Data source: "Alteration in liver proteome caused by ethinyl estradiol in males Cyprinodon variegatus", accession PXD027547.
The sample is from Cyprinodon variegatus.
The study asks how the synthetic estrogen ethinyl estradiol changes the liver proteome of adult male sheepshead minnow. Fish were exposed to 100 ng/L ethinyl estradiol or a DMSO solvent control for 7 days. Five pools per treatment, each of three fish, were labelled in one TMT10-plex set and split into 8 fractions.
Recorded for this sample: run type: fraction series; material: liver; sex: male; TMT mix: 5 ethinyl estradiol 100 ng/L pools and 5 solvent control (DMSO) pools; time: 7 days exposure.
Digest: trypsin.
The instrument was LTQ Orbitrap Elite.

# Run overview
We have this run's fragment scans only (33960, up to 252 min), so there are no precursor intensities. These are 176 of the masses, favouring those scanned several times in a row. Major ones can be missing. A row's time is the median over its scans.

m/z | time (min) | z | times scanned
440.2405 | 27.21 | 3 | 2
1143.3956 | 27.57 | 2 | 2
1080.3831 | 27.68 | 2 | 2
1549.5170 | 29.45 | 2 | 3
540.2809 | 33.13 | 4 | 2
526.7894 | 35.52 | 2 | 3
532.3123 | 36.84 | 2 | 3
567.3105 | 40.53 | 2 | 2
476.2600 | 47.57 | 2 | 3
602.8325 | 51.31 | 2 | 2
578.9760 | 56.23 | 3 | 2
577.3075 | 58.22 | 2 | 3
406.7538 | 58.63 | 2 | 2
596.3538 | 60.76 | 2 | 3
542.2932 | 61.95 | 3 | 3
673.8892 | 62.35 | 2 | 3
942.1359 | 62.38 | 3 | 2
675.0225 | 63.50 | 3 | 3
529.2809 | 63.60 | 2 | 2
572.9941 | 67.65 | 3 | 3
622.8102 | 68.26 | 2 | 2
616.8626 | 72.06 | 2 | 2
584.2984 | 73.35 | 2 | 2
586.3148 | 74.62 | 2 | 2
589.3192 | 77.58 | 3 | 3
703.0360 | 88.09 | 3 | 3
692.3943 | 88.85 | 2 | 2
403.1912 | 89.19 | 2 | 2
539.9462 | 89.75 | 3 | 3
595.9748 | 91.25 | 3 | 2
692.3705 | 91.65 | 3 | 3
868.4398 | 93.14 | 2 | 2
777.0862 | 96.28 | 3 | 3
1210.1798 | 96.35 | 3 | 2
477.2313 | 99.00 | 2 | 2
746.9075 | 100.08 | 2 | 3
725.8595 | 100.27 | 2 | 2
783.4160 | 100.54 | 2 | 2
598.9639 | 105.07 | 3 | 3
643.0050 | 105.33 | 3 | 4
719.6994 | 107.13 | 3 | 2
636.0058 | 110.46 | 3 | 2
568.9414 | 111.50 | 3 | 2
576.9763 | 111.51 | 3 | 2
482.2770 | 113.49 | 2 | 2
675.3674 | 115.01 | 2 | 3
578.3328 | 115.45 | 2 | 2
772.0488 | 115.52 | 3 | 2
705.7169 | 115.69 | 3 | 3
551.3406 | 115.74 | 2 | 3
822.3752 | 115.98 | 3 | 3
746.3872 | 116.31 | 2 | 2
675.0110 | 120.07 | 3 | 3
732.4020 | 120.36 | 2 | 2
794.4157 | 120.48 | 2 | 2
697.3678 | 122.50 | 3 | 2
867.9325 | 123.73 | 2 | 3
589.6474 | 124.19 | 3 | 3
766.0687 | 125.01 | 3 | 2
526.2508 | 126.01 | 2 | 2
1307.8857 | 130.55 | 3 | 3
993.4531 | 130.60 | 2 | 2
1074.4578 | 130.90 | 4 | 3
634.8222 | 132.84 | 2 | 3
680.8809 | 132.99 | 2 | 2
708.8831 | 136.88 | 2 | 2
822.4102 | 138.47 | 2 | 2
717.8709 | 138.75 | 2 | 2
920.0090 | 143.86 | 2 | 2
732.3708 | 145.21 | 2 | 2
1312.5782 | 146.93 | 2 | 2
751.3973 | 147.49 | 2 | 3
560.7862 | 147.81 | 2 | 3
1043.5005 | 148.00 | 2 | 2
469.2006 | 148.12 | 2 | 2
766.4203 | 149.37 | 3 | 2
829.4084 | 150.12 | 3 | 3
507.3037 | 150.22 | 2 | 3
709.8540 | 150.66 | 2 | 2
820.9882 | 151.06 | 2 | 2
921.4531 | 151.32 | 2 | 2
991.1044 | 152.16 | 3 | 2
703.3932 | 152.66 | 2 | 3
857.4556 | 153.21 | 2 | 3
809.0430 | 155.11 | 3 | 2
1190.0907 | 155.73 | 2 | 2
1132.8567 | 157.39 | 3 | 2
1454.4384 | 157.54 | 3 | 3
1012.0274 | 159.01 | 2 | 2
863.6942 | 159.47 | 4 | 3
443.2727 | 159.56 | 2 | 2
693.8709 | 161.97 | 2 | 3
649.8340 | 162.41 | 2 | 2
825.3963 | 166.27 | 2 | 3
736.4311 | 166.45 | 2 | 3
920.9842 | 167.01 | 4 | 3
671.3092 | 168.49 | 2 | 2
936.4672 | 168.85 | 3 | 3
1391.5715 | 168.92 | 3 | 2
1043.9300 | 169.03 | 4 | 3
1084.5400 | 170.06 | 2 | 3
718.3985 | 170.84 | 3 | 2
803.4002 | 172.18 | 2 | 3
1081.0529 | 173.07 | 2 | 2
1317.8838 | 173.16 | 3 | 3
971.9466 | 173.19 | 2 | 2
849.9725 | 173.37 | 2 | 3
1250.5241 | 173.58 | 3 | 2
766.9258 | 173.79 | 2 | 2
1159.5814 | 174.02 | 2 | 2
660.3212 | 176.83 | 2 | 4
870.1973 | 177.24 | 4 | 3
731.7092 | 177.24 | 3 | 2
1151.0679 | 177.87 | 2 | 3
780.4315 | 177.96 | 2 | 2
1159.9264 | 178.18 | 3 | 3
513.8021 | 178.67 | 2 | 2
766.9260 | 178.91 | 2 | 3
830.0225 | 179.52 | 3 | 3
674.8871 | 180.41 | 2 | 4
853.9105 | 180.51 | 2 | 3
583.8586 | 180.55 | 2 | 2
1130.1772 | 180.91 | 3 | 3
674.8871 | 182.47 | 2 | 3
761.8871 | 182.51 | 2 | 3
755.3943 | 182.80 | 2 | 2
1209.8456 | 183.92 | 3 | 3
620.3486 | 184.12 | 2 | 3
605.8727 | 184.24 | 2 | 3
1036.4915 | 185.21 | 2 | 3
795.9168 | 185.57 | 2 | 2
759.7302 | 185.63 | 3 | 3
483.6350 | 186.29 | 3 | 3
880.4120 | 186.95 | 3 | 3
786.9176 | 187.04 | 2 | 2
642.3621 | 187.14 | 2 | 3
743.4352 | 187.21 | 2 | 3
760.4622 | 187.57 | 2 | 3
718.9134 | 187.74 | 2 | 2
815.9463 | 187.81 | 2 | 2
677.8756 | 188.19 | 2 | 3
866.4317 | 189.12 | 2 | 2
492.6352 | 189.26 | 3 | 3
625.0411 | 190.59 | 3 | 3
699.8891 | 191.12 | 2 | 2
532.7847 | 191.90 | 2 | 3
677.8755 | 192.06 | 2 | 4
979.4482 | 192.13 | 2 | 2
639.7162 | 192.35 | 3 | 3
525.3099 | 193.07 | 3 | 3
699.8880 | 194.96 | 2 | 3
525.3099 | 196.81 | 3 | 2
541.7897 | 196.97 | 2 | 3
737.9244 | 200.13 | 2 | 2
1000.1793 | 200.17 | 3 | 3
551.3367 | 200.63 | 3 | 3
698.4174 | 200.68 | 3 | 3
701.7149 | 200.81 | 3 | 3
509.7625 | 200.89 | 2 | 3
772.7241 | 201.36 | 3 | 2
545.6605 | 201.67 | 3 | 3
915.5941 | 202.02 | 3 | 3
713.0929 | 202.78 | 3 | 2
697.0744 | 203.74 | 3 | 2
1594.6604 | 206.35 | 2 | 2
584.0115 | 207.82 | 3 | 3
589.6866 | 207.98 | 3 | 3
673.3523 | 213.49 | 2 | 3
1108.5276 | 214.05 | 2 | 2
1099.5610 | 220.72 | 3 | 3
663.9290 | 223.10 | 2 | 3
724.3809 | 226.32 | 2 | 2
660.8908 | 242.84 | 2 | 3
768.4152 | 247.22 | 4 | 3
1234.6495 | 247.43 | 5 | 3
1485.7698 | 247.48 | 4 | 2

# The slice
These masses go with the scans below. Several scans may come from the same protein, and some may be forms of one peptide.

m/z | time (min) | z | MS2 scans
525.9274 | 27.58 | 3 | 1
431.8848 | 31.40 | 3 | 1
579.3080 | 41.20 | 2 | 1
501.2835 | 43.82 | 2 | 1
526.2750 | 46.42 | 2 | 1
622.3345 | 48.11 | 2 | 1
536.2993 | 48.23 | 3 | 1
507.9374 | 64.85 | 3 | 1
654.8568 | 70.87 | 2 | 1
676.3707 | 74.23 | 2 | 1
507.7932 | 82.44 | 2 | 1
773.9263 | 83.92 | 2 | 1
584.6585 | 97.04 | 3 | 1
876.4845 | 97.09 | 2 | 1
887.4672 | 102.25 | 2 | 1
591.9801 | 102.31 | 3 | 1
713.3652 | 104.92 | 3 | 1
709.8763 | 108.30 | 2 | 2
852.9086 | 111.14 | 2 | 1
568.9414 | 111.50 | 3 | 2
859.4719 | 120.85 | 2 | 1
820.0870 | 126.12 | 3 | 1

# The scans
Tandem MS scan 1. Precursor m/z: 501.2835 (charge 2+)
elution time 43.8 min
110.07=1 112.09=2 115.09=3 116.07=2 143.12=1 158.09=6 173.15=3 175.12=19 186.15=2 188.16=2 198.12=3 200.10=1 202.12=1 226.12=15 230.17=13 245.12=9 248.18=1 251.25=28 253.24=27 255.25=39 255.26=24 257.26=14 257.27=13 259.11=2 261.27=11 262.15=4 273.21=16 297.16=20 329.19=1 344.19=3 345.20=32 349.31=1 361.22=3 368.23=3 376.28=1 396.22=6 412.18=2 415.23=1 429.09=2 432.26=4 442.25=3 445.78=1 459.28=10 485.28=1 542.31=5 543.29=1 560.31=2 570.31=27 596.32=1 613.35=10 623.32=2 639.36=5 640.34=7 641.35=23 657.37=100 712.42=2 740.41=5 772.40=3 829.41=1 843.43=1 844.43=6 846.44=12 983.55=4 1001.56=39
Rank 1: (+229.16)-DPQAVSR
Assignment confidence: 99%
From: 2,4-dienoyl-CoA reductase [(3E)-enoyl-CoA-producing], mitochondrial (A0A3Q2GQQ0)
Identified fragments:
| m/z | ion |
|---|---|
| 175.12 | y1 |
| 262.15 | y2 |
| 361.22 | y3 |
| 432.26 | y4 |
| 560.31 | y5 |
| 657.37 | y6 |
| 329.19 | y6 2+ |
| 345.20 | b1 |
| 442.25 | b2 |
| 570.31 | b3 |
| 641.35 | b4 |
| 740.41 | b5 |
| 158.09 | y1-NH3 |
| 245.12 | y2-NH3 |
| 344.19 | y3-NH3 |
| 415.23 | y4-NH3 |
| 543.29 | y5-NH3 |
| 639.36 | y6-H2O |
| 640.34 | y6-NH3 |
| 542.31 | a3 |
| 613.35 | a4 |
| 712.42 | a5 |
| 1001.56 | parent |
| 198.12 | int. PQ-CO |
| 200.10 | int. QA |
| 226.12 | int. PQ |
| 297.16 | int. PQA |
| 396.22 | int. PQAV |
| 112.09 | imm R-NH3 |
| 230.17 | whole tag |

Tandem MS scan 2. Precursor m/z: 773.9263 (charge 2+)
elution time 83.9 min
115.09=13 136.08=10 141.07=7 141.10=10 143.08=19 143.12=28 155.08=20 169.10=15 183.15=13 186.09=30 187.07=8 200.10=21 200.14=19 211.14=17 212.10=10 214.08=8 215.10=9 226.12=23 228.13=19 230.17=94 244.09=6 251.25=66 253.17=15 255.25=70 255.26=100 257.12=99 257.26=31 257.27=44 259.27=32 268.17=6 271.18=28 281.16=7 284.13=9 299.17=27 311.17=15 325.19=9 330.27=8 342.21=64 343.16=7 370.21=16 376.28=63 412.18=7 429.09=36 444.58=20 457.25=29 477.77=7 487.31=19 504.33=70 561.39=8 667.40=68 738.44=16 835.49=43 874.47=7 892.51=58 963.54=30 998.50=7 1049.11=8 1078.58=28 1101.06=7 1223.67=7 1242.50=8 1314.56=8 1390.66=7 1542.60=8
Rank 1: AAGGIVDAGPAYQK(+229.16)
Assignment confidence: 99%
From: ATP synthase-coupling factor 6, mitochondrial (A0A3Q2EEA9)
Identified fragments:
| m/z | ion |
|---|---|
| 376.28 | y1 |
| 504.33 | y2 |
| 667.40 | y3 |
| 738.44 | y4 |
| 835.49 | y5 |
| 892.51 | y6 |
| 963.54 | y7 |
| 1078.58 | y8 |
| 143.08 | b2 |
| 200.10 | b3 |
| 257.12 | b4 |
| 370.21 | b5 |
| 487.31 | y2-NH3 |
| 115.09 | a2 |
| 342.21 | a5 |
| 186.09 | int. AGG |
| 226.12 | int. AGP |
| 228.13 | int. GGI |
| 244.09 | int. DAG |
| 299.17 | int. AGGI |
| 343.16 | int. VDAG |
| 136.08 | imm Y |
| 230.17 | whole tag |

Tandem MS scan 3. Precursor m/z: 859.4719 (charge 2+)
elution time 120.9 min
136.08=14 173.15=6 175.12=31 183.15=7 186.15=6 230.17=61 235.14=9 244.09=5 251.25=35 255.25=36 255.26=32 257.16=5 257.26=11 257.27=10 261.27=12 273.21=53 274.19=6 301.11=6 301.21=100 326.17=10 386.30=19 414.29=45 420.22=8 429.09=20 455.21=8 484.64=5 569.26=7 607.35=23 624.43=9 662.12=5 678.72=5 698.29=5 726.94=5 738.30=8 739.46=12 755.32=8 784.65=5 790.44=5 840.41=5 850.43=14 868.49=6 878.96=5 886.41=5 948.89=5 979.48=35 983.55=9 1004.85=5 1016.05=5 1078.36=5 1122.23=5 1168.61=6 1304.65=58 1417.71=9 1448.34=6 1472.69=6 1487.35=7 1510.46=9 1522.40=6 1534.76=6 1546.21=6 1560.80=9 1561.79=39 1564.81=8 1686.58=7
Rank 1: (+229.16)-AIPLDENEGIYVR
Assignment confidence: 99%
From: Major vault protein (A0A3Q2D114)
Identified fragments:
| m/z | ion |
|---|---|
| 175.12 | y1 |
| 274.19 | y2 |
| 607.35 | y5 |
| 850.43 | y7 |
| 979.48 | y8 |
| 1304.65 | y11 |
| 301.21 | b1 |
| 414.29 | b2 |
| 624.43 | b4 |
| 739.46 | b5 |
| 868.49 | b6 |
| 1168.61 | b9 |
| 257.16 | y2-NH3 |
| 420.22 | y3-NH3 |
| 273.21 | a1 |
| 386.30 | a2 |
| 244.09 | int. EN |
| 301.11 | int. NEG |
| 326.17 | int. PLD |
| 455.21 | int. PLDE |
| 569.26 | int. PLDEN |
| 136.08 | imm Y |
| 230.17 | whole tag |

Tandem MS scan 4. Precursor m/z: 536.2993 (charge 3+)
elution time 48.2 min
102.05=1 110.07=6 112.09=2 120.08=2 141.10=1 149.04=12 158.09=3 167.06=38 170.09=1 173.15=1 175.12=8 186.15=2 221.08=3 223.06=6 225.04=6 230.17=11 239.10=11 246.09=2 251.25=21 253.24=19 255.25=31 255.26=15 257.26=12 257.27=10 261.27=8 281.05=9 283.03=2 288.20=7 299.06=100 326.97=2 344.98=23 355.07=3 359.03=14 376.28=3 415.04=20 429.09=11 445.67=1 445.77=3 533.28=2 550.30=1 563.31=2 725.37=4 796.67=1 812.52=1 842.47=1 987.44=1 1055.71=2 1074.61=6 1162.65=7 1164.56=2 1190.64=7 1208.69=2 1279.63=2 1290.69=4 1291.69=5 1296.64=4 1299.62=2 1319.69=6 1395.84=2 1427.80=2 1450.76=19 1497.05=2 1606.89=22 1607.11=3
Rank 1: (+229.16)-STDK(+229.16)NGEEIR
Assignment confidence: 90%
From: Vacuolar protein sorting-associated protein 35 (A0A3Q2EAN4)
Identified fragments:
| m/z | ion |
|---|---|
| 175.12 | y1 |
| 288.20 | y2 |
| 1074.61 | y7 |
| 1290.69 | y9 |
| 533.28 | b3 |
| 445.77 | b4 2+ |
| 1190.64 | b7 |
| 1319.69 | b8 |
| 158.09 | y1-NH3 |
| 1162.65 | a7 |
| 1291.69 | a8 |
| 102.05 | imm E |
| 112.09 | imm R-NH3 |
| 230.17 | whole tag |

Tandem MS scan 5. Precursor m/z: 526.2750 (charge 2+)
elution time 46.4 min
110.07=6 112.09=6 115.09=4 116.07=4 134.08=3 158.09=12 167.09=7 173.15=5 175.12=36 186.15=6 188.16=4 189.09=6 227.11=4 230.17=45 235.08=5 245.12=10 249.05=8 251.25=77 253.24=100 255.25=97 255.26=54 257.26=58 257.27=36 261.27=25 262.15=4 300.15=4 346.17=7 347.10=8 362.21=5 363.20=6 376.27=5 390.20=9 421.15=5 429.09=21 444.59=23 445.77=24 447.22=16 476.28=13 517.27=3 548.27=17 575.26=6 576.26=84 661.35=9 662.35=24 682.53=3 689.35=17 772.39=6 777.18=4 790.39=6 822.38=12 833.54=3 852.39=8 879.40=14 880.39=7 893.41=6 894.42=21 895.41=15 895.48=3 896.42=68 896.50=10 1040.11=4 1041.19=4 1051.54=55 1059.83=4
Rank 1: (+229.16)-C(+57.02)GEITSR
Assignment confidence: 99%
From: S-adenosylmethionine synthase (A0A3Q2E5V5)
Identified fragments:
| m/z | ion |
|---|---|
| 175.12 | y1 |
| 262.15 | y2 |
| 363.20 | y3 |
| 476.28 | y4 |
| 662.35 | y6 |
| 390.20 | b1 |
| 447.22 | b2 |
| 576.26 | b3 |
| 689.35 | b4 |
| 790.39 | b5 |
| 158.09 | y1-NH3 |
| 245.12 | y2-NH3 |
| 346.17 | y3-NH3 |
| 772.39 | b5-H2O |
| 362.21 | a1 |
| 548.27 | a3 |
| 661.35 | a4 |
| 517.27 | parent-H2O 2+ |
| 1051.54 | parent |
| 300.15 | int. GEI |
| 112.09 | imm R-NH3 |
| 230.17 | whole tag |

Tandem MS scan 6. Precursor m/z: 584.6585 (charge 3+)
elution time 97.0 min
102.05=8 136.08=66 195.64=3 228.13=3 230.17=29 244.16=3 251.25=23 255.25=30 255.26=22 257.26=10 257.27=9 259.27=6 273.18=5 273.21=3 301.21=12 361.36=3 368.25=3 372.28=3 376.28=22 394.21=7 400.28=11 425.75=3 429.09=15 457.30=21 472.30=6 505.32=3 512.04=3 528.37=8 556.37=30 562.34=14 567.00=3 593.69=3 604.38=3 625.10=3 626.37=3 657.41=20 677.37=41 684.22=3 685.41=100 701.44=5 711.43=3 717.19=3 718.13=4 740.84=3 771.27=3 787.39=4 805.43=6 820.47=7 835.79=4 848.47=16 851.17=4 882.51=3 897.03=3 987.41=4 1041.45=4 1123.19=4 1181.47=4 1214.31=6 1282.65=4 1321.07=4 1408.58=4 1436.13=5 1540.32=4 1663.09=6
Rank 1: (+229.16)-AVGVEYVQN(+0.98)GEK(+229.16)
Assignment confidence: 90%
From: Choline dehydrogenase (A0A3Q2FCK5)
Identified fragments:
| m/z | ion |
|---|---|
| 376.28 | y1 |
| 505.32 | y2 |
| 562.34 | y3 |
| 677.37 | y4 |
| 805.43 | y5 |
| 301.21 | b1 |
| 400.28 | b2 |
| 457.30 | b3 |
| 556.37 | b4 |
| 685.41 | b5 |
| 848.47 | b6 |
| 244.16 | y2-H2O 2+ |
| 394.21 | y5-H2O 2+ |
| 273.21 | a1 |
| 372.28 | a2 |
| 528.37 | a4 |
| 657.41 | a5 |
| 820.47 | a6 |
| 228.13 | int. VQ |
| 102.05 | imm E |
| 136.08 | imm Y |
| 230.17 | whole tag |

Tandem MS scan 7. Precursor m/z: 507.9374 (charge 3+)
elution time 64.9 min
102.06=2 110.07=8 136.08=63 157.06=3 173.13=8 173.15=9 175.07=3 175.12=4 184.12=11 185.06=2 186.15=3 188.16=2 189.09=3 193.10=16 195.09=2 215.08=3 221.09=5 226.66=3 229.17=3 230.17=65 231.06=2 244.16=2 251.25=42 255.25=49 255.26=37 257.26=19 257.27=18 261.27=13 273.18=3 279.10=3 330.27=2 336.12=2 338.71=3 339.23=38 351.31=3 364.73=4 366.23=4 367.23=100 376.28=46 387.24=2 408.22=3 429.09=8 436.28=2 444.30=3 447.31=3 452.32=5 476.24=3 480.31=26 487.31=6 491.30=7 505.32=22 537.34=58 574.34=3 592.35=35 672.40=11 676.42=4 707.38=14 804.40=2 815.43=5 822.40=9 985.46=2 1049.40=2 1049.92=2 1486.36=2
Rank 1: (+229.16)-HIGYDN(+0.98)SEK(+229.16)
Assignment confidence: 99%
From: S-adenosylmethionine synthase (A0A3Q2E5V5)
Identified fragments:
| m/z | ion |
|---|---|
| 376.28 | y1 |
| 505.32 | y2 |
| 592.35 | y3 |
| 707.38 | y4 |
| 822.40 | y5 |
| 367.23 | b1 |
| 184.12 | b1 2+ |
| 480.31 | b2 |
| 537.34 | b3 |
| 815.43 | b5 |
| 408.22 | b5 2+ |
| 487.31 | y2-H2O |
| 244.16 | y2-H2O 2+ |
| 574.34 | y3-H2O |
| 804.40 | y5-H2O |
| 339.23 | a1 |
| 452.32 | a2 |
| 193.10 | int. GY-CO |
| 221.09 | int. GY |
| 231.06 | int. DN(+0.98) |
| 279.10 | int. YD |
| 336.12 | int. GYD |
| 102.06 | imm E |
| 110.07 | imm H |
| 136.08 | imm Y |
| 230.17 | whole tag |

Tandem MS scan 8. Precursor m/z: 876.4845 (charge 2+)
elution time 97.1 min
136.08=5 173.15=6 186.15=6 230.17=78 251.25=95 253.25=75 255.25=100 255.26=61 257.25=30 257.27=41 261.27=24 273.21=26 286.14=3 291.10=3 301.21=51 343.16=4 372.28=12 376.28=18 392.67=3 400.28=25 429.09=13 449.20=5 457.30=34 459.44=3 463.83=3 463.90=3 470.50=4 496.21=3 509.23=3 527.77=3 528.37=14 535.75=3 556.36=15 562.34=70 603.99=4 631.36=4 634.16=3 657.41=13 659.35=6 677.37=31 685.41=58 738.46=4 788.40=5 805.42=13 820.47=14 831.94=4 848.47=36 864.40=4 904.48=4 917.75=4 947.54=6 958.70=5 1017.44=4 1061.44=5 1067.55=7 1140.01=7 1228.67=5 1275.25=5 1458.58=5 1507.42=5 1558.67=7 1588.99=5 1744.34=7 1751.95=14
Same neutral mass as scan 6, at another charge and at about the same time. Shared peaks include scan 6's b2, b3, b4, b5, b6, y1, y3 and y4.
Rank 1: (+229.16)-AVGVEYVQN(+0.98)GEK(+229.16)
Assignment confidence: 99%
From: Choline dehydrogenase (A0A3Q2FCK5)
Identified fragments:
| m/z | ion |
|---|---|
| 376.28 | y1 |
| 562.34 | y3 |
| 677.37 | y4 |
| 1067.55 | y7 |
| 301.21 | b1 |
| 400.28 | b2 |
| 457.30 | b3 |
| 556.36 | b4 |
| 685.41 | b5 |
| 848.47 | b6 |
| 947.54 | b7 |
| 659.35 | y4-H2O |
| 788.40 | y5-NH3 |
| 273.21 | a1 |
| 372.28 | a2 |
| 528.37 | a4 |
| 657.41 | a5 |
| 820.47 | a6 |
| 1751.95 | parent |
| 286.14 | int. GVE |
| 343.16 | int. VQN(+0.98) |
| 449.20 | int. GVEY |
| 136.08 | imm Y |
| 230.17 | whole tag |

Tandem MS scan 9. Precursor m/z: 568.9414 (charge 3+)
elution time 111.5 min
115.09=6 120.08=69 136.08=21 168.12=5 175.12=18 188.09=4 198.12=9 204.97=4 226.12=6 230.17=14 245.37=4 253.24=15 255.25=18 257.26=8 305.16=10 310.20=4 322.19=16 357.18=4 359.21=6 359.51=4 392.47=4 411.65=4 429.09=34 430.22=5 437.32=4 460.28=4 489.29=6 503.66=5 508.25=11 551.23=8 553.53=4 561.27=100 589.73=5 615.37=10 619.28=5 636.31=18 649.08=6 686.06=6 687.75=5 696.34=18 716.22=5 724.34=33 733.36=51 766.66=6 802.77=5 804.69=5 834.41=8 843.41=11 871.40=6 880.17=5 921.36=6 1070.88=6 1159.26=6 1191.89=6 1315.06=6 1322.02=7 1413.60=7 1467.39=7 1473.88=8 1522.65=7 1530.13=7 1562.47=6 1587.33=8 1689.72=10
Rank 1: (+229.16)-ESDYFTPQGEFR
Assignment confidence: 99%
From: Dolichyl-diphosphooligosaccharide--protein glycosyltransferase subunit STT3B (A0A3Q2G7D5)
Identified fragments:
| m/z | ion |
|---|---|
| 175.12 | y1 |
| 322.19 | y2 |
| 226.12 | y3 2+ |
| 508.25 | y4 |
| 636.31 | y5 |
| 733.36 | y6 |
| 834.41 | y7 |
| 359.21 | b1 |
| 561.27 | b3 |
| 724.34 | b4 |
| 871.40 | b5 |
| 305.16 | y2-NH3 |
| 619.28 | y5-NH3 |
| 696.34 | a4 |
| 843.41 | a5 |
| 120.08 | imm F |
| 136.08 | imm Y |
| 230.17 | whole tag |

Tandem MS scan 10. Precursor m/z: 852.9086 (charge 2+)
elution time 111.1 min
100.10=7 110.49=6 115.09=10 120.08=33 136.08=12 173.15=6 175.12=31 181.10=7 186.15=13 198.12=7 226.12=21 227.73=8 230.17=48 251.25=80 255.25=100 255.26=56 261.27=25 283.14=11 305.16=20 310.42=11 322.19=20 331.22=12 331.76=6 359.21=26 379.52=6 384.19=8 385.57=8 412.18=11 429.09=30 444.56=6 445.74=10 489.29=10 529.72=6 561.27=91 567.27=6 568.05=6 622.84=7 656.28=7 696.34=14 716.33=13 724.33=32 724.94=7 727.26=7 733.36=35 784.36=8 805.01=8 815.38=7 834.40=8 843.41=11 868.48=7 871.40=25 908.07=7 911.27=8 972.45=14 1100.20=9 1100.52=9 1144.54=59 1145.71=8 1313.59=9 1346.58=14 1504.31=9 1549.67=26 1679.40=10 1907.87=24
The same neutral mass as scan 9, in a different charge state and at about the same time. The peaks in common include scan 9's b1, b3, b4, b5, y1, y2, y6 and y7.
Rank 1: (+229.16)-ESDYFTPQGEFR
Assignment confidence: 99%
From: Dolichyl-diphosphooligosaccharide--protein glycosyltransferase subunit STT3B (A0A3Q2G7D5)
Identified fragments:
| m/z | ion |
|---|---|
| 175.12 | y1 |
| 322.19 | y2 |
| 733.36 | y6 |
| 834.40 | y7 |
| 1144.54 | y9 |
| 1346.58 | y11 |
| 359.21 | b1 |
| 561.27 | b3 |
| 724.33 | b4 |
| 871.40 | b5 |
| 972.45 | b6 |
| 305.16 | y2-NH3 |
| 716.33 | y6-NH3 |
| 331.22 | a1 |
| 696.34 | a4 |
| 843.41 | a5 |
| 283.14 | int. PQG |
| 384.19 | int. TPQG |
| 412.18 | int. YFT |
| 120.08 | imm F |
| 136.08 | imm Y |
| 230.17 | whole tag |

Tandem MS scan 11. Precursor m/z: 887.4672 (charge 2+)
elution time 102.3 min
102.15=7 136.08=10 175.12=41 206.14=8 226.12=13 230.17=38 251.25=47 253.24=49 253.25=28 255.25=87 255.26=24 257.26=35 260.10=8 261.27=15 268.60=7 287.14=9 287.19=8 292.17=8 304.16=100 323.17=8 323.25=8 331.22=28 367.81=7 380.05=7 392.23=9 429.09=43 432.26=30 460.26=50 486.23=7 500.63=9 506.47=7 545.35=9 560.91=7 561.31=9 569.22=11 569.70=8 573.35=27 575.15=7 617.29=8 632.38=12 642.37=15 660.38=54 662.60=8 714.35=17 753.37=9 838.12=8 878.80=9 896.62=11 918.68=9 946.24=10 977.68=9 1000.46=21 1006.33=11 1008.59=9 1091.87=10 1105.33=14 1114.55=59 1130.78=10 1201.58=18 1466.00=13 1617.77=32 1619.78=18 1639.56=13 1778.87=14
Rank 1: (+229.16)-TELSPPPQYIDER
Assignment confidence: 99%
From: threonine--tRNA ligase (A0A3Q2CWQ3)
Identified fragments:
| m/z | ion |
|---|---|
| 175.12 | y1 |
| 304.16 | y2 |
| 1114.55 | y9 |
| 1201.58 | y10 |
| 331.22 | b1 |
| 460.26 | b2 |
| 573.35 | b3 |
| 660.38 | b4 |
| 287.14 | y2-NH3 |
| 1000.46 | y8-NH3 |
| 642.37 | b4-H2O |
| 432.26 | a2 |
| 545.35 | a3 |
| 632.38 | a4 |
| 323.17 | int. PPQ |
| 486.23 | int. PPQY |
| 617.29 | int. PQYID |
| 714.35 | int. PPQYID |
| 136.08 | imm Y |
| 230.17 | whole tag |

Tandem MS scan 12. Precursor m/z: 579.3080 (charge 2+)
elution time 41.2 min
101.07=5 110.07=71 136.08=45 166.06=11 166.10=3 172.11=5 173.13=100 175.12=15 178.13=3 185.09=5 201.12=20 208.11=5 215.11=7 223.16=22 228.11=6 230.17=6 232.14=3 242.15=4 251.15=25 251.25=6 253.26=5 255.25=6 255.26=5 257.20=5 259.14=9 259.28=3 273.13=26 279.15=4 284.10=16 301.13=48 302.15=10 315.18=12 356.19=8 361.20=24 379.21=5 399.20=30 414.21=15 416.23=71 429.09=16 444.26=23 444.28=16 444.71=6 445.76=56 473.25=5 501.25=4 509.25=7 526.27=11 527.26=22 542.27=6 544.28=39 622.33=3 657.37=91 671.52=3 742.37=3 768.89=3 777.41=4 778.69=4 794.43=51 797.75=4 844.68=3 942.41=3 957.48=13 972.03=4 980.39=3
Rank 1: TVYHLQPSGR
Assignment confidence: 99%
From: S-adenosylmethionine synthase (A0A3Q2E5V5)
Identified fragments:
| m/z | ion |
|---|---|
| 175.12 | y1 |
| 232.14 | y2 |
| 416.23 | y4 |
| 544.28 | y5 |
| 657.37 | y6 |
| 794.43 | y7 |
| 957.48 | y8 |
| 201.12 | b2 |
| 501.25 | b4 |
| 215.11 | y2-NH3 |
| 302.15 | y3-NH3 |
| 399.20 | y4-NH3 |
| 526.27 | y5-H2O |
| 527.26 | y5-NH3 |
| 777.41 | y7-NH3 |
| 173.13 | a2 |
| 473.25 | a4 |
| 185.09 | int. PS |
| 223.16 | int. HL-CO |
| 242.15 | int. LQ |
| 251.15 | int. HL |
| 273.13 | int. YH-CO |
| 301.13 | int. YH |
| 379.21 | int. HLQ |
| 414.21 | int. YHL |
| 542.27 | int. YHLQ |
| 101.07 | imm Q |
| 110.07 | imm H |
| 136.08 | imm Y |

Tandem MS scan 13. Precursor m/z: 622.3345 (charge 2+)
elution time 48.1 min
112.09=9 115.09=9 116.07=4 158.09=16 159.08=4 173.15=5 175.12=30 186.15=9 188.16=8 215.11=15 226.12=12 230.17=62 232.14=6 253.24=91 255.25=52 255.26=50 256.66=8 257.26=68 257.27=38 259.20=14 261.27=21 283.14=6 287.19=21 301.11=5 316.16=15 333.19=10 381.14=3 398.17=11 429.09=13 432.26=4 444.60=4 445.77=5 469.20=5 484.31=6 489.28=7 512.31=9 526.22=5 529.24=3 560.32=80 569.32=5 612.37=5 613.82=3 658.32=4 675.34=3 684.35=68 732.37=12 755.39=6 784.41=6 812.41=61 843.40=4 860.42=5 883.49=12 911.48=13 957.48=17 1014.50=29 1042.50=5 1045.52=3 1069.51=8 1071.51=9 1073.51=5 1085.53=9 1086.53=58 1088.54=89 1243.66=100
Rank 1: (+229.16)-GPQGDAGVTGR
Assignment confidence: 99%
From: S-adenosylmethionine synthase (A0A3Q2E5V5)
Identified fragments:
| m/z | ion |
|---|---|
| 175.12 | y1 |
| 232.14 | y2 |
| 333.19 | y3 |
| 432.26 | y4 |
| 489.28 | y5 |
| 560.32 | y6 |
| 675.34 | y7 |
| 732.37 | y8 |
| 860.42 | y9 |
| 957.48 | y10 |
| 287.19 | b1 |
| 512.31 | b3 |
| 569.32 | b4 |
| 684.35 | b5 |
| 755.39 | b6 |
| 812.41 | b7 |
| 911.48 | b8 |
| 158.09 | y1-NH3 |
| 215.11 | y2-NH3 |
| 316.16 | y3-NH3 |
| 658.32 | y7-NH3 |
| 843.40 | y9-NH3 |
| 259.20 | a1 |
| 484.31 | a3 |
| 784.41 | a7 |
| 883.49 | a8 |
| 613.82 | parent-NH3 2+ |
| 1243.66 | parent |
| 283.14 | int. PQG |
| 301.11 | int. QGD |
| 398.17 | int. PQGD |
| 469.20 | int. PQGDA |
| 526.22 | int. PQGDAG |
| 112.09 | imm R-NH3 |
| 230.17 | whole tag |

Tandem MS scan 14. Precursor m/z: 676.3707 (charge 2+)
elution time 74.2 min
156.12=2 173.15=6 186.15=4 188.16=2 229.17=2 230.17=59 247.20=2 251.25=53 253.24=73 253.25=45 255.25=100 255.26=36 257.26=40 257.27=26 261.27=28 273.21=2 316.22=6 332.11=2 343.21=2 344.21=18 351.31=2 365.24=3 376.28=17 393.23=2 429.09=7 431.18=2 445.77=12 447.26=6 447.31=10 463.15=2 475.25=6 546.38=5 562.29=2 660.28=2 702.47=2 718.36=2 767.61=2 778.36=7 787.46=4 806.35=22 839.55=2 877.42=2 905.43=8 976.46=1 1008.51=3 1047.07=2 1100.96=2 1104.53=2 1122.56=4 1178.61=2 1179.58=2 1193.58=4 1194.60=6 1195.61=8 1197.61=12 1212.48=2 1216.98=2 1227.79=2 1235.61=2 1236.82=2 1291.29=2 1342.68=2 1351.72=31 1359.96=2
Rank 1: (+229.16)-NMSDEVAK(+229.16)
Assignment confidence: 90%
From: ATP synthase-coupling factor 6, mitochondrial (A0A3Q2EEA9)
Identified fragments:
| m/z | ion |
|---|---|
| 376.28 | y1 |
| 447.31 | y2 |
| 546.38 | y3 |
| 1008.51 | y7 |
| 344.21 | b1 |
| 475.25 | b2 |
| 562.29 | b3 |
| 806.35 | b5 |
| 905.43 | b6 |
| 976.46 | b7 |
| 660.28 | b4-NH3 |
| 316.22 | a1 |
| 447.26 | a2 |
| 778.36 | a5 |
| 877.42 | a6 |
| 1351.72 | parent |
| 230.17 | whole tag |

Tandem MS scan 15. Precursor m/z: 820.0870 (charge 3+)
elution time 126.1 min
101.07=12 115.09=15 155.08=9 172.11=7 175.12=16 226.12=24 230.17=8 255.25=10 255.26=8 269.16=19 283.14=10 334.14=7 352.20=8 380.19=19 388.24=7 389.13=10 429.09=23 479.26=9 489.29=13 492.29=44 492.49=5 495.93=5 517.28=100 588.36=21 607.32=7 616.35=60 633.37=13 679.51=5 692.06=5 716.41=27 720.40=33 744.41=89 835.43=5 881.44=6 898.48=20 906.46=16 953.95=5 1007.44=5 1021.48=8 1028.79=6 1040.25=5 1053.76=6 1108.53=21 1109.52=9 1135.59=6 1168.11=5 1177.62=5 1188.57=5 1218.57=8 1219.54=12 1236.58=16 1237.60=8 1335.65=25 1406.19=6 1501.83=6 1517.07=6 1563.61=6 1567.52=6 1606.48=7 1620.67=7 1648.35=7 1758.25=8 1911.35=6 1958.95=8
Rank 1: (+229.16)-GTEVQPGPQVQSDADIDAFVR
Assignment confidence: 99%
From: Choline dehydrogenase (A0A3Q2FCK5)
Identified fragments:
| m/z | ion |
|---|---|
| 175.12 | y1 |
| 492.29 | y4 |
| 607.32 | y5 |
| 720.40 | y6 |
| 835.43 | y7 |
| 906.46 | y8 |
| 1021.48 | y9 |
| 1108.53 | y10 |
| 1236.58 | y11 |
| 1335.65 | y12 |
| 388.24 | b2 |
| 517.28 | b3 |
| 616.35 | b4 |
| 744.41 | b5 |
| 898.48 | b7 |
| 352.20 | y6-NH3 2+ |
| 1218.57 | y11-H2O |
| 1219.54 | y11-NH3 |
| 881.44 | b7-NH3 |
| 489.29 | a3 |
| 588.36 | a4 |
| 716.41 | a5 |
| 155.08 | int. PG |
| 226.12 | int. QP |
| 283.14 | int. QPG |
| 334.14 | int. DAF |
| 380.19 | int. QPGP |
| 389.13 | int. SDAD |
| 479.26 | int. PGPQV |
| 101.07 | imm Q |
| 230.17 | whole tag |

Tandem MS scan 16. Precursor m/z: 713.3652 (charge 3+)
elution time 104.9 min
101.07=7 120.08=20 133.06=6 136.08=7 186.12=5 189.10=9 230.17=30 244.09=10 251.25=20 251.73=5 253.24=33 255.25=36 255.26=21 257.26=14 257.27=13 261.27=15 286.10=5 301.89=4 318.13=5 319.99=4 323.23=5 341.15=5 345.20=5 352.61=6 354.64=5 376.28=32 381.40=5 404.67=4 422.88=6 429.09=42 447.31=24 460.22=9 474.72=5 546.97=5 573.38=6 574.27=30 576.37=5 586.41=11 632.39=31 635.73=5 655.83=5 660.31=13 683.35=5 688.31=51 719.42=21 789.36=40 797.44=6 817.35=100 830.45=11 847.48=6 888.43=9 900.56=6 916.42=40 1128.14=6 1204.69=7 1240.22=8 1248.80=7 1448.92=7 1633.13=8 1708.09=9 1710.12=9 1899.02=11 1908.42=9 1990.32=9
Rank 1: (+229.16)-DDNNEVLFDQSGQAK(+229.16)
Assignment confidence: 99%
From: Major vault protein (A0A3Q2D114)
Identified fragments:
| m/z | ion |
|---|---|
| 376.28 | y1 |
| 447.31 | y2 |
| 632.39 | y4 |
| 719.42 | y5 |
| 847.48 | y6 |
| 345.20 | b1 |
| 460.22 | b2 |
| 574.27 | b3 |
| 688.31 | b4 |
| 817.35 | b5 |
| 916.42 | b6 |
| 830.45 | y6-NH3 |
| 660.31 | a4 |
| 789.36 | a5 |
| 888.43 | a6 |
| 244.09 | int. NE |
| 101.07 | imm Q |
| 120.08 | imm F |
| 230.17 | whole tag |

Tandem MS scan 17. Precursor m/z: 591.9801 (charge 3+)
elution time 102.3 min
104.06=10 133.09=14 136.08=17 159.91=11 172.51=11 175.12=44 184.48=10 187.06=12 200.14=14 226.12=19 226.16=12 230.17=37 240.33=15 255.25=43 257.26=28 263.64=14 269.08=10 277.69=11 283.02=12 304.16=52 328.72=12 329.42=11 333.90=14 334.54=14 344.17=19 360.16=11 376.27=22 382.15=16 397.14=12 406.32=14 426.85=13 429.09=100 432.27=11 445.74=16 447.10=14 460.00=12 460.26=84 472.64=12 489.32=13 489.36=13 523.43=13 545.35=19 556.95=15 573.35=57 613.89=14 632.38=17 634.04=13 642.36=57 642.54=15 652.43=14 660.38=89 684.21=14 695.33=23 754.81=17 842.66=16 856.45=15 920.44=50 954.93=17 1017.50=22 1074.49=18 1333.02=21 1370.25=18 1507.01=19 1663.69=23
Same neutral mass as scan 11, in a different charge state and at about the same time. Shared peaks include scan 11's b2, b3, b4, y1 and y2.
Rank 1: (+229.16)-TELSPPPQYIDER
Assignment confidence: 99%
From: threonine--tRNA ligase (A0A3Q2CWQ3)
Identified fragments:
| m/z | ion |
|---|---|
| 175.12 | y1 |
| 304.16 | y2 |
| 695.33 | y5 |
| 920.44 | y7 |
| 1017.50 | y8 |
| 460.26 | b2 |
| 573.35 | b3 |
| 660.38 | b4 |
| 642.36 | b4-H2O |
| 432.27 | a2 |
| 545.35 | a3 |
| 632.38 | a4 |
| 136.08 | imm Y |
| 230.17 | whole tag |

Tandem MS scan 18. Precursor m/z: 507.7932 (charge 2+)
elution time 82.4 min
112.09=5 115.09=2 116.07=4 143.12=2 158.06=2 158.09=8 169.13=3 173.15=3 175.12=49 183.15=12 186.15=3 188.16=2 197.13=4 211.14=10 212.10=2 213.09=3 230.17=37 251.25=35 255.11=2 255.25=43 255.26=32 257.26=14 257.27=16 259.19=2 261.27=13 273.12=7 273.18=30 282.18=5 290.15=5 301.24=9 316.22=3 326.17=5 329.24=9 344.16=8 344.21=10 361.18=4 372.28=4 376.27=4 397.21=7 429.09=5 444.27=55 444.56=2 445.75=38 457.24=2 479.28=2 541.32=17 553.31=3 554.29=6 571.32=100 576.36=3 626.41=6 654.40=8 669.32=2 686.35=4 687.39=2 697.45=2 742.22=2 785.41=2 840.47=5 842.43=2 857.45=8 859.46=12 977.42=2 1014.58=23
Rank 1: (+229.16)-VDPLADR
Assignment confidence: 99%
From: Major vault protein (A0A3Q2D114)
Identified fragments:
| m/z | ion |
|---|---|
| 175.12 | y1 |
| 290.15 | y2 |
| 361.18 | y3 |
| 571.32 | y5 |
| 686.35 | y6 |
| 329.24 | b1 |
| 444.27 | b2 |
| 541.32 | b3 |
| 654.40 | b4 |
| 840.47 | b6 |
| 158.09 | y1-NH3 |
| 273.12 | y2-NH3 |
| 344.16 | y3-NH3 |
| 457.24 | y4-NH3 |
| 553.31 | y5-H2O |
| 554.29 | y5-NH3 |
| 669.32 | y6-NH3 |
| 301.24 | a1 |
| 626.41 | a4 |
| 1014.58 | parent |
| 183.15 | int. PL-CO |
| 211.14 | int. PL |
| 213.09 | int. DP |
| 282.18 | int. PLA |
| 326.17 | int. DPL |
| 397.21 | int. DPLA |
| 112.09 | imm R-NH3 |
| 230.17 | whole tag |

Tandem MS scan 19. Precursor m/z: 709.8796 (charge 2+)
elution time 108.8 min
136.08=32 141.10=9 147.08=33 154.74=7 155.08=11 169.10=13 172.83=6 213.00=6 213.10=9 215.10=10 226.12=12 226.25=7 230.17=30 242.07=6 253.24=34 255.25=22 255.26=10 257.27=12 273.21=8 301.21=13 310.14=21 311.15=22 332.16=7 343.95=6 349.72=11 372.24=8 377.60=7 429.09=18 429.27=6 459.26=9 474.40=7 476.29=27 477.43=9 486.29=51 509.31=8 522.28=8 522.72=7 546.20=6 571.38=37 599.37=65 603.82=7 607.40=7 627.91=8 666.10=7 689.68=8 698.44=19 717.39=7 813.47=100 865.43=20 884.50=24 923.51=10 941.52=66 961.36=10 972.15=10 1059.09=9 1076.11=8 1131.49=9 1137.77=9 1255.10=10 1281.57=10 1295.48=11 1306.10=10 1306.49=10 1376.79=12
Rank 1: (+229.16)-AAGGIVDAGPAYQ
Assignment confidence: 99%
From: ATP synthase-coupling factor 6, mitochondrial (A0A3Q2EEA9)
Identified fragments:
| m/z | ion |
|---|---|
| 147.08 | y1 |
| 310.14 | y2 |
| 301.21 | b1 |
| 372.24 | b2 |
| 429.27 | b3 |
| 486.29 | b4 |
| 599.37 | b5 |
| 698.44 | b6 |
| 813.47 | b7 |
| 884.50 | b8 |
| 941.52 | b9 |
| 923.51 | b9-H2O |
| 273.21 | a1 |
| 571.38 | a5 |
| 141.10 | int. PA-CO |
| 155.08 | int. GP |
| 169.10 | int. PA |
| 215.10 | int. VD |
| 226.12 | int. AGP |
| 332.16 | int. PAY |
| 136.08 | imm Y |
| 230.17 | whole tag |

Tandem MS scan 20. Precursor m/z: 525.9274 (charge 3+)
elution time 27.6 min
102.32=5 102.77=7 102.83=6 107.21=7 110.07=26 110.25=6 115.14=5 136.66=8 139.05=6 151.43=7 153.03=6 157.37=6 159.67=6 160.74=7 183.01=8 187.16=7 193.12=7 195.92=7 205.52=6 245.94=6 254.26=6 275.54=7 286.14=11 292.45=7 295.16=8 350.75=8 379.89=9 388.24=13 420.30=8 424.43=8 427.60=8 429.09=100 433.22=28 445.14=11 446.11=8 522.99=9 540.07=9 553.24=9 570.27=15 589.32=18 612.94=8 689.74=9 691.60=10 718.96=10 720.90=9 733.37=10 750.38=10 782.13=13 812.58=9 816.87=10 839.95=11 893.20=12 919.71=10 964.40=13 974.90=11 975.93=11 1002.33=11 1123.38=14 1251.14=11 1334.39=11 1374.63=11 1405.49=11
Rank 1: (+229.16)-ASSNSGSSVHGNSR
Assignment confidence: 90%
From: Dolichyl-diphosphooligosaccharide--protein glycosyltransferase subunit STT3B (A0A3Q2G7D5)
Identified fragments:
| m/z | ion |
|---|---|
| 433.22 | y4 |
| 570.27 | y5 |
| 388.24 | b2 |
| 589.32 | b4 |
| 733.37 | b6 |
| 553.24 | y5-NH3 |
| 110.07 | imm H |

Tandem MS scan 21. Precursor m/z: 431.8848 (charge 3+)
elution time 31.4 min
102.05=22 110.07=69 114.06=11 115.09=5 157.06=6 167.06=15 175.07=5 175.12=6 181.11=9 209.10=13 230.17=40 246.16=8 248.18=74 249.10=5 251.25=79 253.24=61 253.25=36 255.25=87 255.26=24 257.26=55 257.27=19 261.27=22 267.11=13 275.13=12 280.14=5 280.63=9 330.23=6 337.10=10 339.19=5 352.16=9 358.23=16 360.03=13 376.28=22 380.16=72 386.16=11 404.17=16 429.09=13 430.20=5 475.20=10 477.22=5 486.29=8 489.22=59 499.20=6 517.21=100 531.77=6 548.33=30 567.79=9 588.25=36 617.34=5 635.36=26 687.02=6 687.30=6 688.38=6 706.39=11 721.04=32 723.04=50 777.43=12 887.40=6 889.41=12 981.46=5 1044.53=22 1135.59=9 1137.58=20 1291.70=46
Rank 1: (+42.01)-AEHHAASDGK(+229.16)
Assignment confidence: 99%
From: Dolichyl-diphosphooligosaccharide--protein glycosyltransferase subunit STT3B (A0A3Q2G7D5)
Identified fragments:
| m/z | ion |
|---|---|
| 376.28 | y1 |
| 548.33 | y3 |
| 635.36 | y4 |
| 706.39 | y5 |
| 777.43 | y6 |
| 114.06 | b1 |
| 380.16 | b3 |
| 517.21 | b4 |
| 588.25 | b5 |
| 617.34 | y4-H2O |
| 688.38 | y5-H2O |
| 499.20 | b4-H2O |
| 352.16 | a3 |
| 489.22 | a4 |
| 280.14 | int. HAA |
| 386.16 | int. EHH-H2O |
| 404.17 | int. EHH |
| 475.20 | int. EHHA |
| 102.05 | imm E |
| 110.07 | imm H |
| 230.17 | whole tag |

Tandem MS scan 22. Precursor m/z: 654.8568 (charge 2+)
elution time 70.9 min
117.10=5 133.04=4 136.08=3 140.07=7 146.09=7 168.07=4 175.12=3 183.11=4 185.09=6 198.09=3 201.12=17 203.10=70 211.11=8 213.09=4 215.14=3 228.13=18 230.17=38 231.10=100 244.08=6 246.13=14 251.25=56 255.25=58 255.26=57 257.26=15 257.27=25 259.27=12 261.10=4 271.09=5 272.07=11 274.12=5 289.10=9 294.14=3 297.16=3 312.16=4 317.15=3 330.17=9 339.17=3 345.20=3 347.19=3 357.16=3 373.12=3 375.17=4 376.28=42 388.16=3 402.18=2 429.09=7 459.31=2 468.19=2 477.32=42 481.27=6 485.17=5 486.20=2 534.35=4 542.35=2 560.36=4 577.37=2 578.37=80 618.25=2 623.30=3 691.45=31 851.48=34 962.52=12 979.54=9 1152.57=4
Rank 1: TEVQC(+57.02)LTTK(+229.16)
Assignment confidence: 99%
From: Choline dehydrogenase (A0A3Q2FCK5)
Identified fragments:
| m/z | ion |
|---|---|
| 376.28 | y1 |
| 477.32 | y2 |
| 578.37 | y3 |
| 691.45 | y4 |
| 851.48 | y5 |
| 979.54 | y6 |
| 231.10 | b2 |
| 330.17 | b3 |
| 618.25 | b5 |
| 459.31 | y2-H2O |
| 560.36 | y3-H2O |
| 962.52 | y6-NH3 |
| 481.27 | y6-H2O 2+ |
| 213.09 | b2-H2O |
| 312.16 | b3-H2O |
| 203.10 | a2 |
| 215.14 | int. LT |
| 228.13 | int. VQ |
| 246.13 | int. C(+57.02)L-CO |
| 261.10 | int. QC(+57.02)-CO |
| 274.12 | int. C(+57.02)L |
| 289.10 | int. QC(+57.02) |
| 357.16 | int. C(+57.02)LT-H2O |
| 375.17 | int. C(+57.02)LT |
| 388.16 | int. VQC(+57.02) |
| 402.18 | int. QC(+57.02)L |
| 133.04 | imm C(cam) |
| 230.17 | whole tag |

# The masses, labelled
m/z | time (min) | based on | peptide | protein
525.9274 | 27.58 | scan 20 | (+229.16)-ASSNSGSSVHGNSR | Dolichyl-diphosphooligosaccharide--protein glycosyltransferase subunit STT3B (A0A3Q2G7D5)
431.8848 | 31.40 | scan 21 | (+42.01)-AEHHAASDGK(+229.16) | Dolichyl-diphosphooligosaccharide--protein glycosyltransferase subunit STT3B (A0A3Q2G7D5)
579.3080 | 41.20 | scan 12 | TVYHLQPSGR | S-adenosylmethionine synthase (A0A3Q2E5V5)
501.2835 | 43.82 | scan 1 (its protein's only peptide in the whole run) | (+229.16)-DPQAVSR | 2,4-dienoyl-CoA reductase [(3E)-enoyl-CoA-producing], mitochondrial (A0A3Q2GQQ0) (rests on one peptide)
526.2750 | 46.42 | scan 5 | (+229.16)-C(+57.02)GEITSR | S-adenosylmethionine synthase (A0A3Q2E5V5)
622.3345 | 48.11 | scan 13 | (+229.16)-GPQGDAGVTGR | S-adenosylmethionine synthase (A0A3Q2E5V5)
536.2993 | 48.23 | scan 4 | (+229.16)-STDK(+229.16)NGEEIR | Vacuolar protein sorting-associated protein 35 (A0A3Q2EAN4)
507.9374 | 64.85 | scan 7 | (+229.16)-HIGYDN(+0.98)SEK(+229.16) | S-adenosylmethionine synthase (A0A3Q2E5V5)
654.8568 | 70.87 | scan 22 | TEVQC(+57.02)LTTK(+229.16) | Choline dehydrogenase (A0A3Q2FCK5)
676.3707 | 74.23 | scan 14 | (+229.16)-NMSDEVAK(+229.16) | ATP synthase-coupling factor 6, mitochondrial (A0A3Q2EEA9)
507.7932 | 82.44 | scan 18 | (+229.16)-VDPLADR | Major vault protein (A0A3Q2D114)
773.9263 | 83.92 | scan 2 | AAGGIVDAGPAYQK(+229.16) | ATP synthase-coupling factor 6, mitochondrial (A0A3Q2EEA9)
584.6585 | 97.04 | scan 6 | (+229.16)-AVGVEYVQN(+0.98)GEK(+229.16) | Choline dehydrogenase (A0A3Q2FCK5)
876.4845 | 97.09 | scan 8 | (+229.16)-AVGVEYVQN(+0.98)GEK(+229.16) | Choline dehydrogenase (A0A3Q2FCK5)
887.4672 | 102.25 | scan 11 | (+229.16)-TELSPPPQYIDER | threonine--tRNA ligase (A0A3Q2CWQ3)
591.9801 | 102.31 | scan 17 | (+229.16)-TELSPPPQYIDER | threonine--tRNA ligase (A0A3Q2CWQ3)
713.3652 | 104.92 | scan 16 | (+229.16)-DDNNEVLFDQSGQAK(+229.16) | Major vault protein (A0A3Q2D114)
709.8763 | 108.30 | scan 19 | (+229.16)-AAGGIVDAGPAYQ | ATP synthase-coupling factor 6, mitochondrial (A0A3Q2EEA9)
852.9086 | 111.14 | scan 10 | (+229.16)-ESDYFTPQGEFR | Dolichyl-diphosphooligosaccharide--protein glycosyltransferase subunit STT3B (A0A3Q2G7D5)
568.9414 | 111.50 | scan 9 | (+229.16)-ESDYFTPQGEFR | Dolichyl-diphosphooligosaccharide--protein glycosyltransferase subunit STT3B (A0A3Q2G7D5)
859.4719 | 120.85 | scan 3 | (+229.16)-AIPLDENEGIYVR | Major vault protein (A0A3Q2D114)
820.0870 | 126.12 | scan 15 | (+229.16)-GTEVQPGPQVQSDADIDAFVR | Choline dehydrogenase (A0A3Q2FCK5)

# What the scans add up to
- Scans 2, 14 and 19: 3 peptides of ATP synthase-coupling factor 6, mitochondrial (A0A3Q2EEA9). These scans cover residues 58-79 of its 107 residues.
- Scans 3, 16 and 18: 3 peptides of Major vault protein (A0A3Q2D114). These scans cover residues 81-95, 414-426 and 466-472 of its 881 residues.
- Scans 5, 7, 12 and 13: 4 peptides of S-adenosylmethionine synthase (A0A3Q2E5V5). These scans cover residues 60-66, 81-89, 232-241 and 246-256 of its 387 residues.
- Scans 6, 8, 15 and 22: 3 peptides of Choline dehydrogenase (A0A3Q2FCK5). These scans cover residues 267-275, 283-294 and 494-514 of its 605 residues.
- Scans 9, 10, 20 and 21: 3 peptides of Dolichyl-diphosphooligosaccharide--protein glycosyltransferase subunit STT3B (A0A3Q2G7D5). These scans cover residues 2-11, 14-27 and 675-686 of its 805 residues.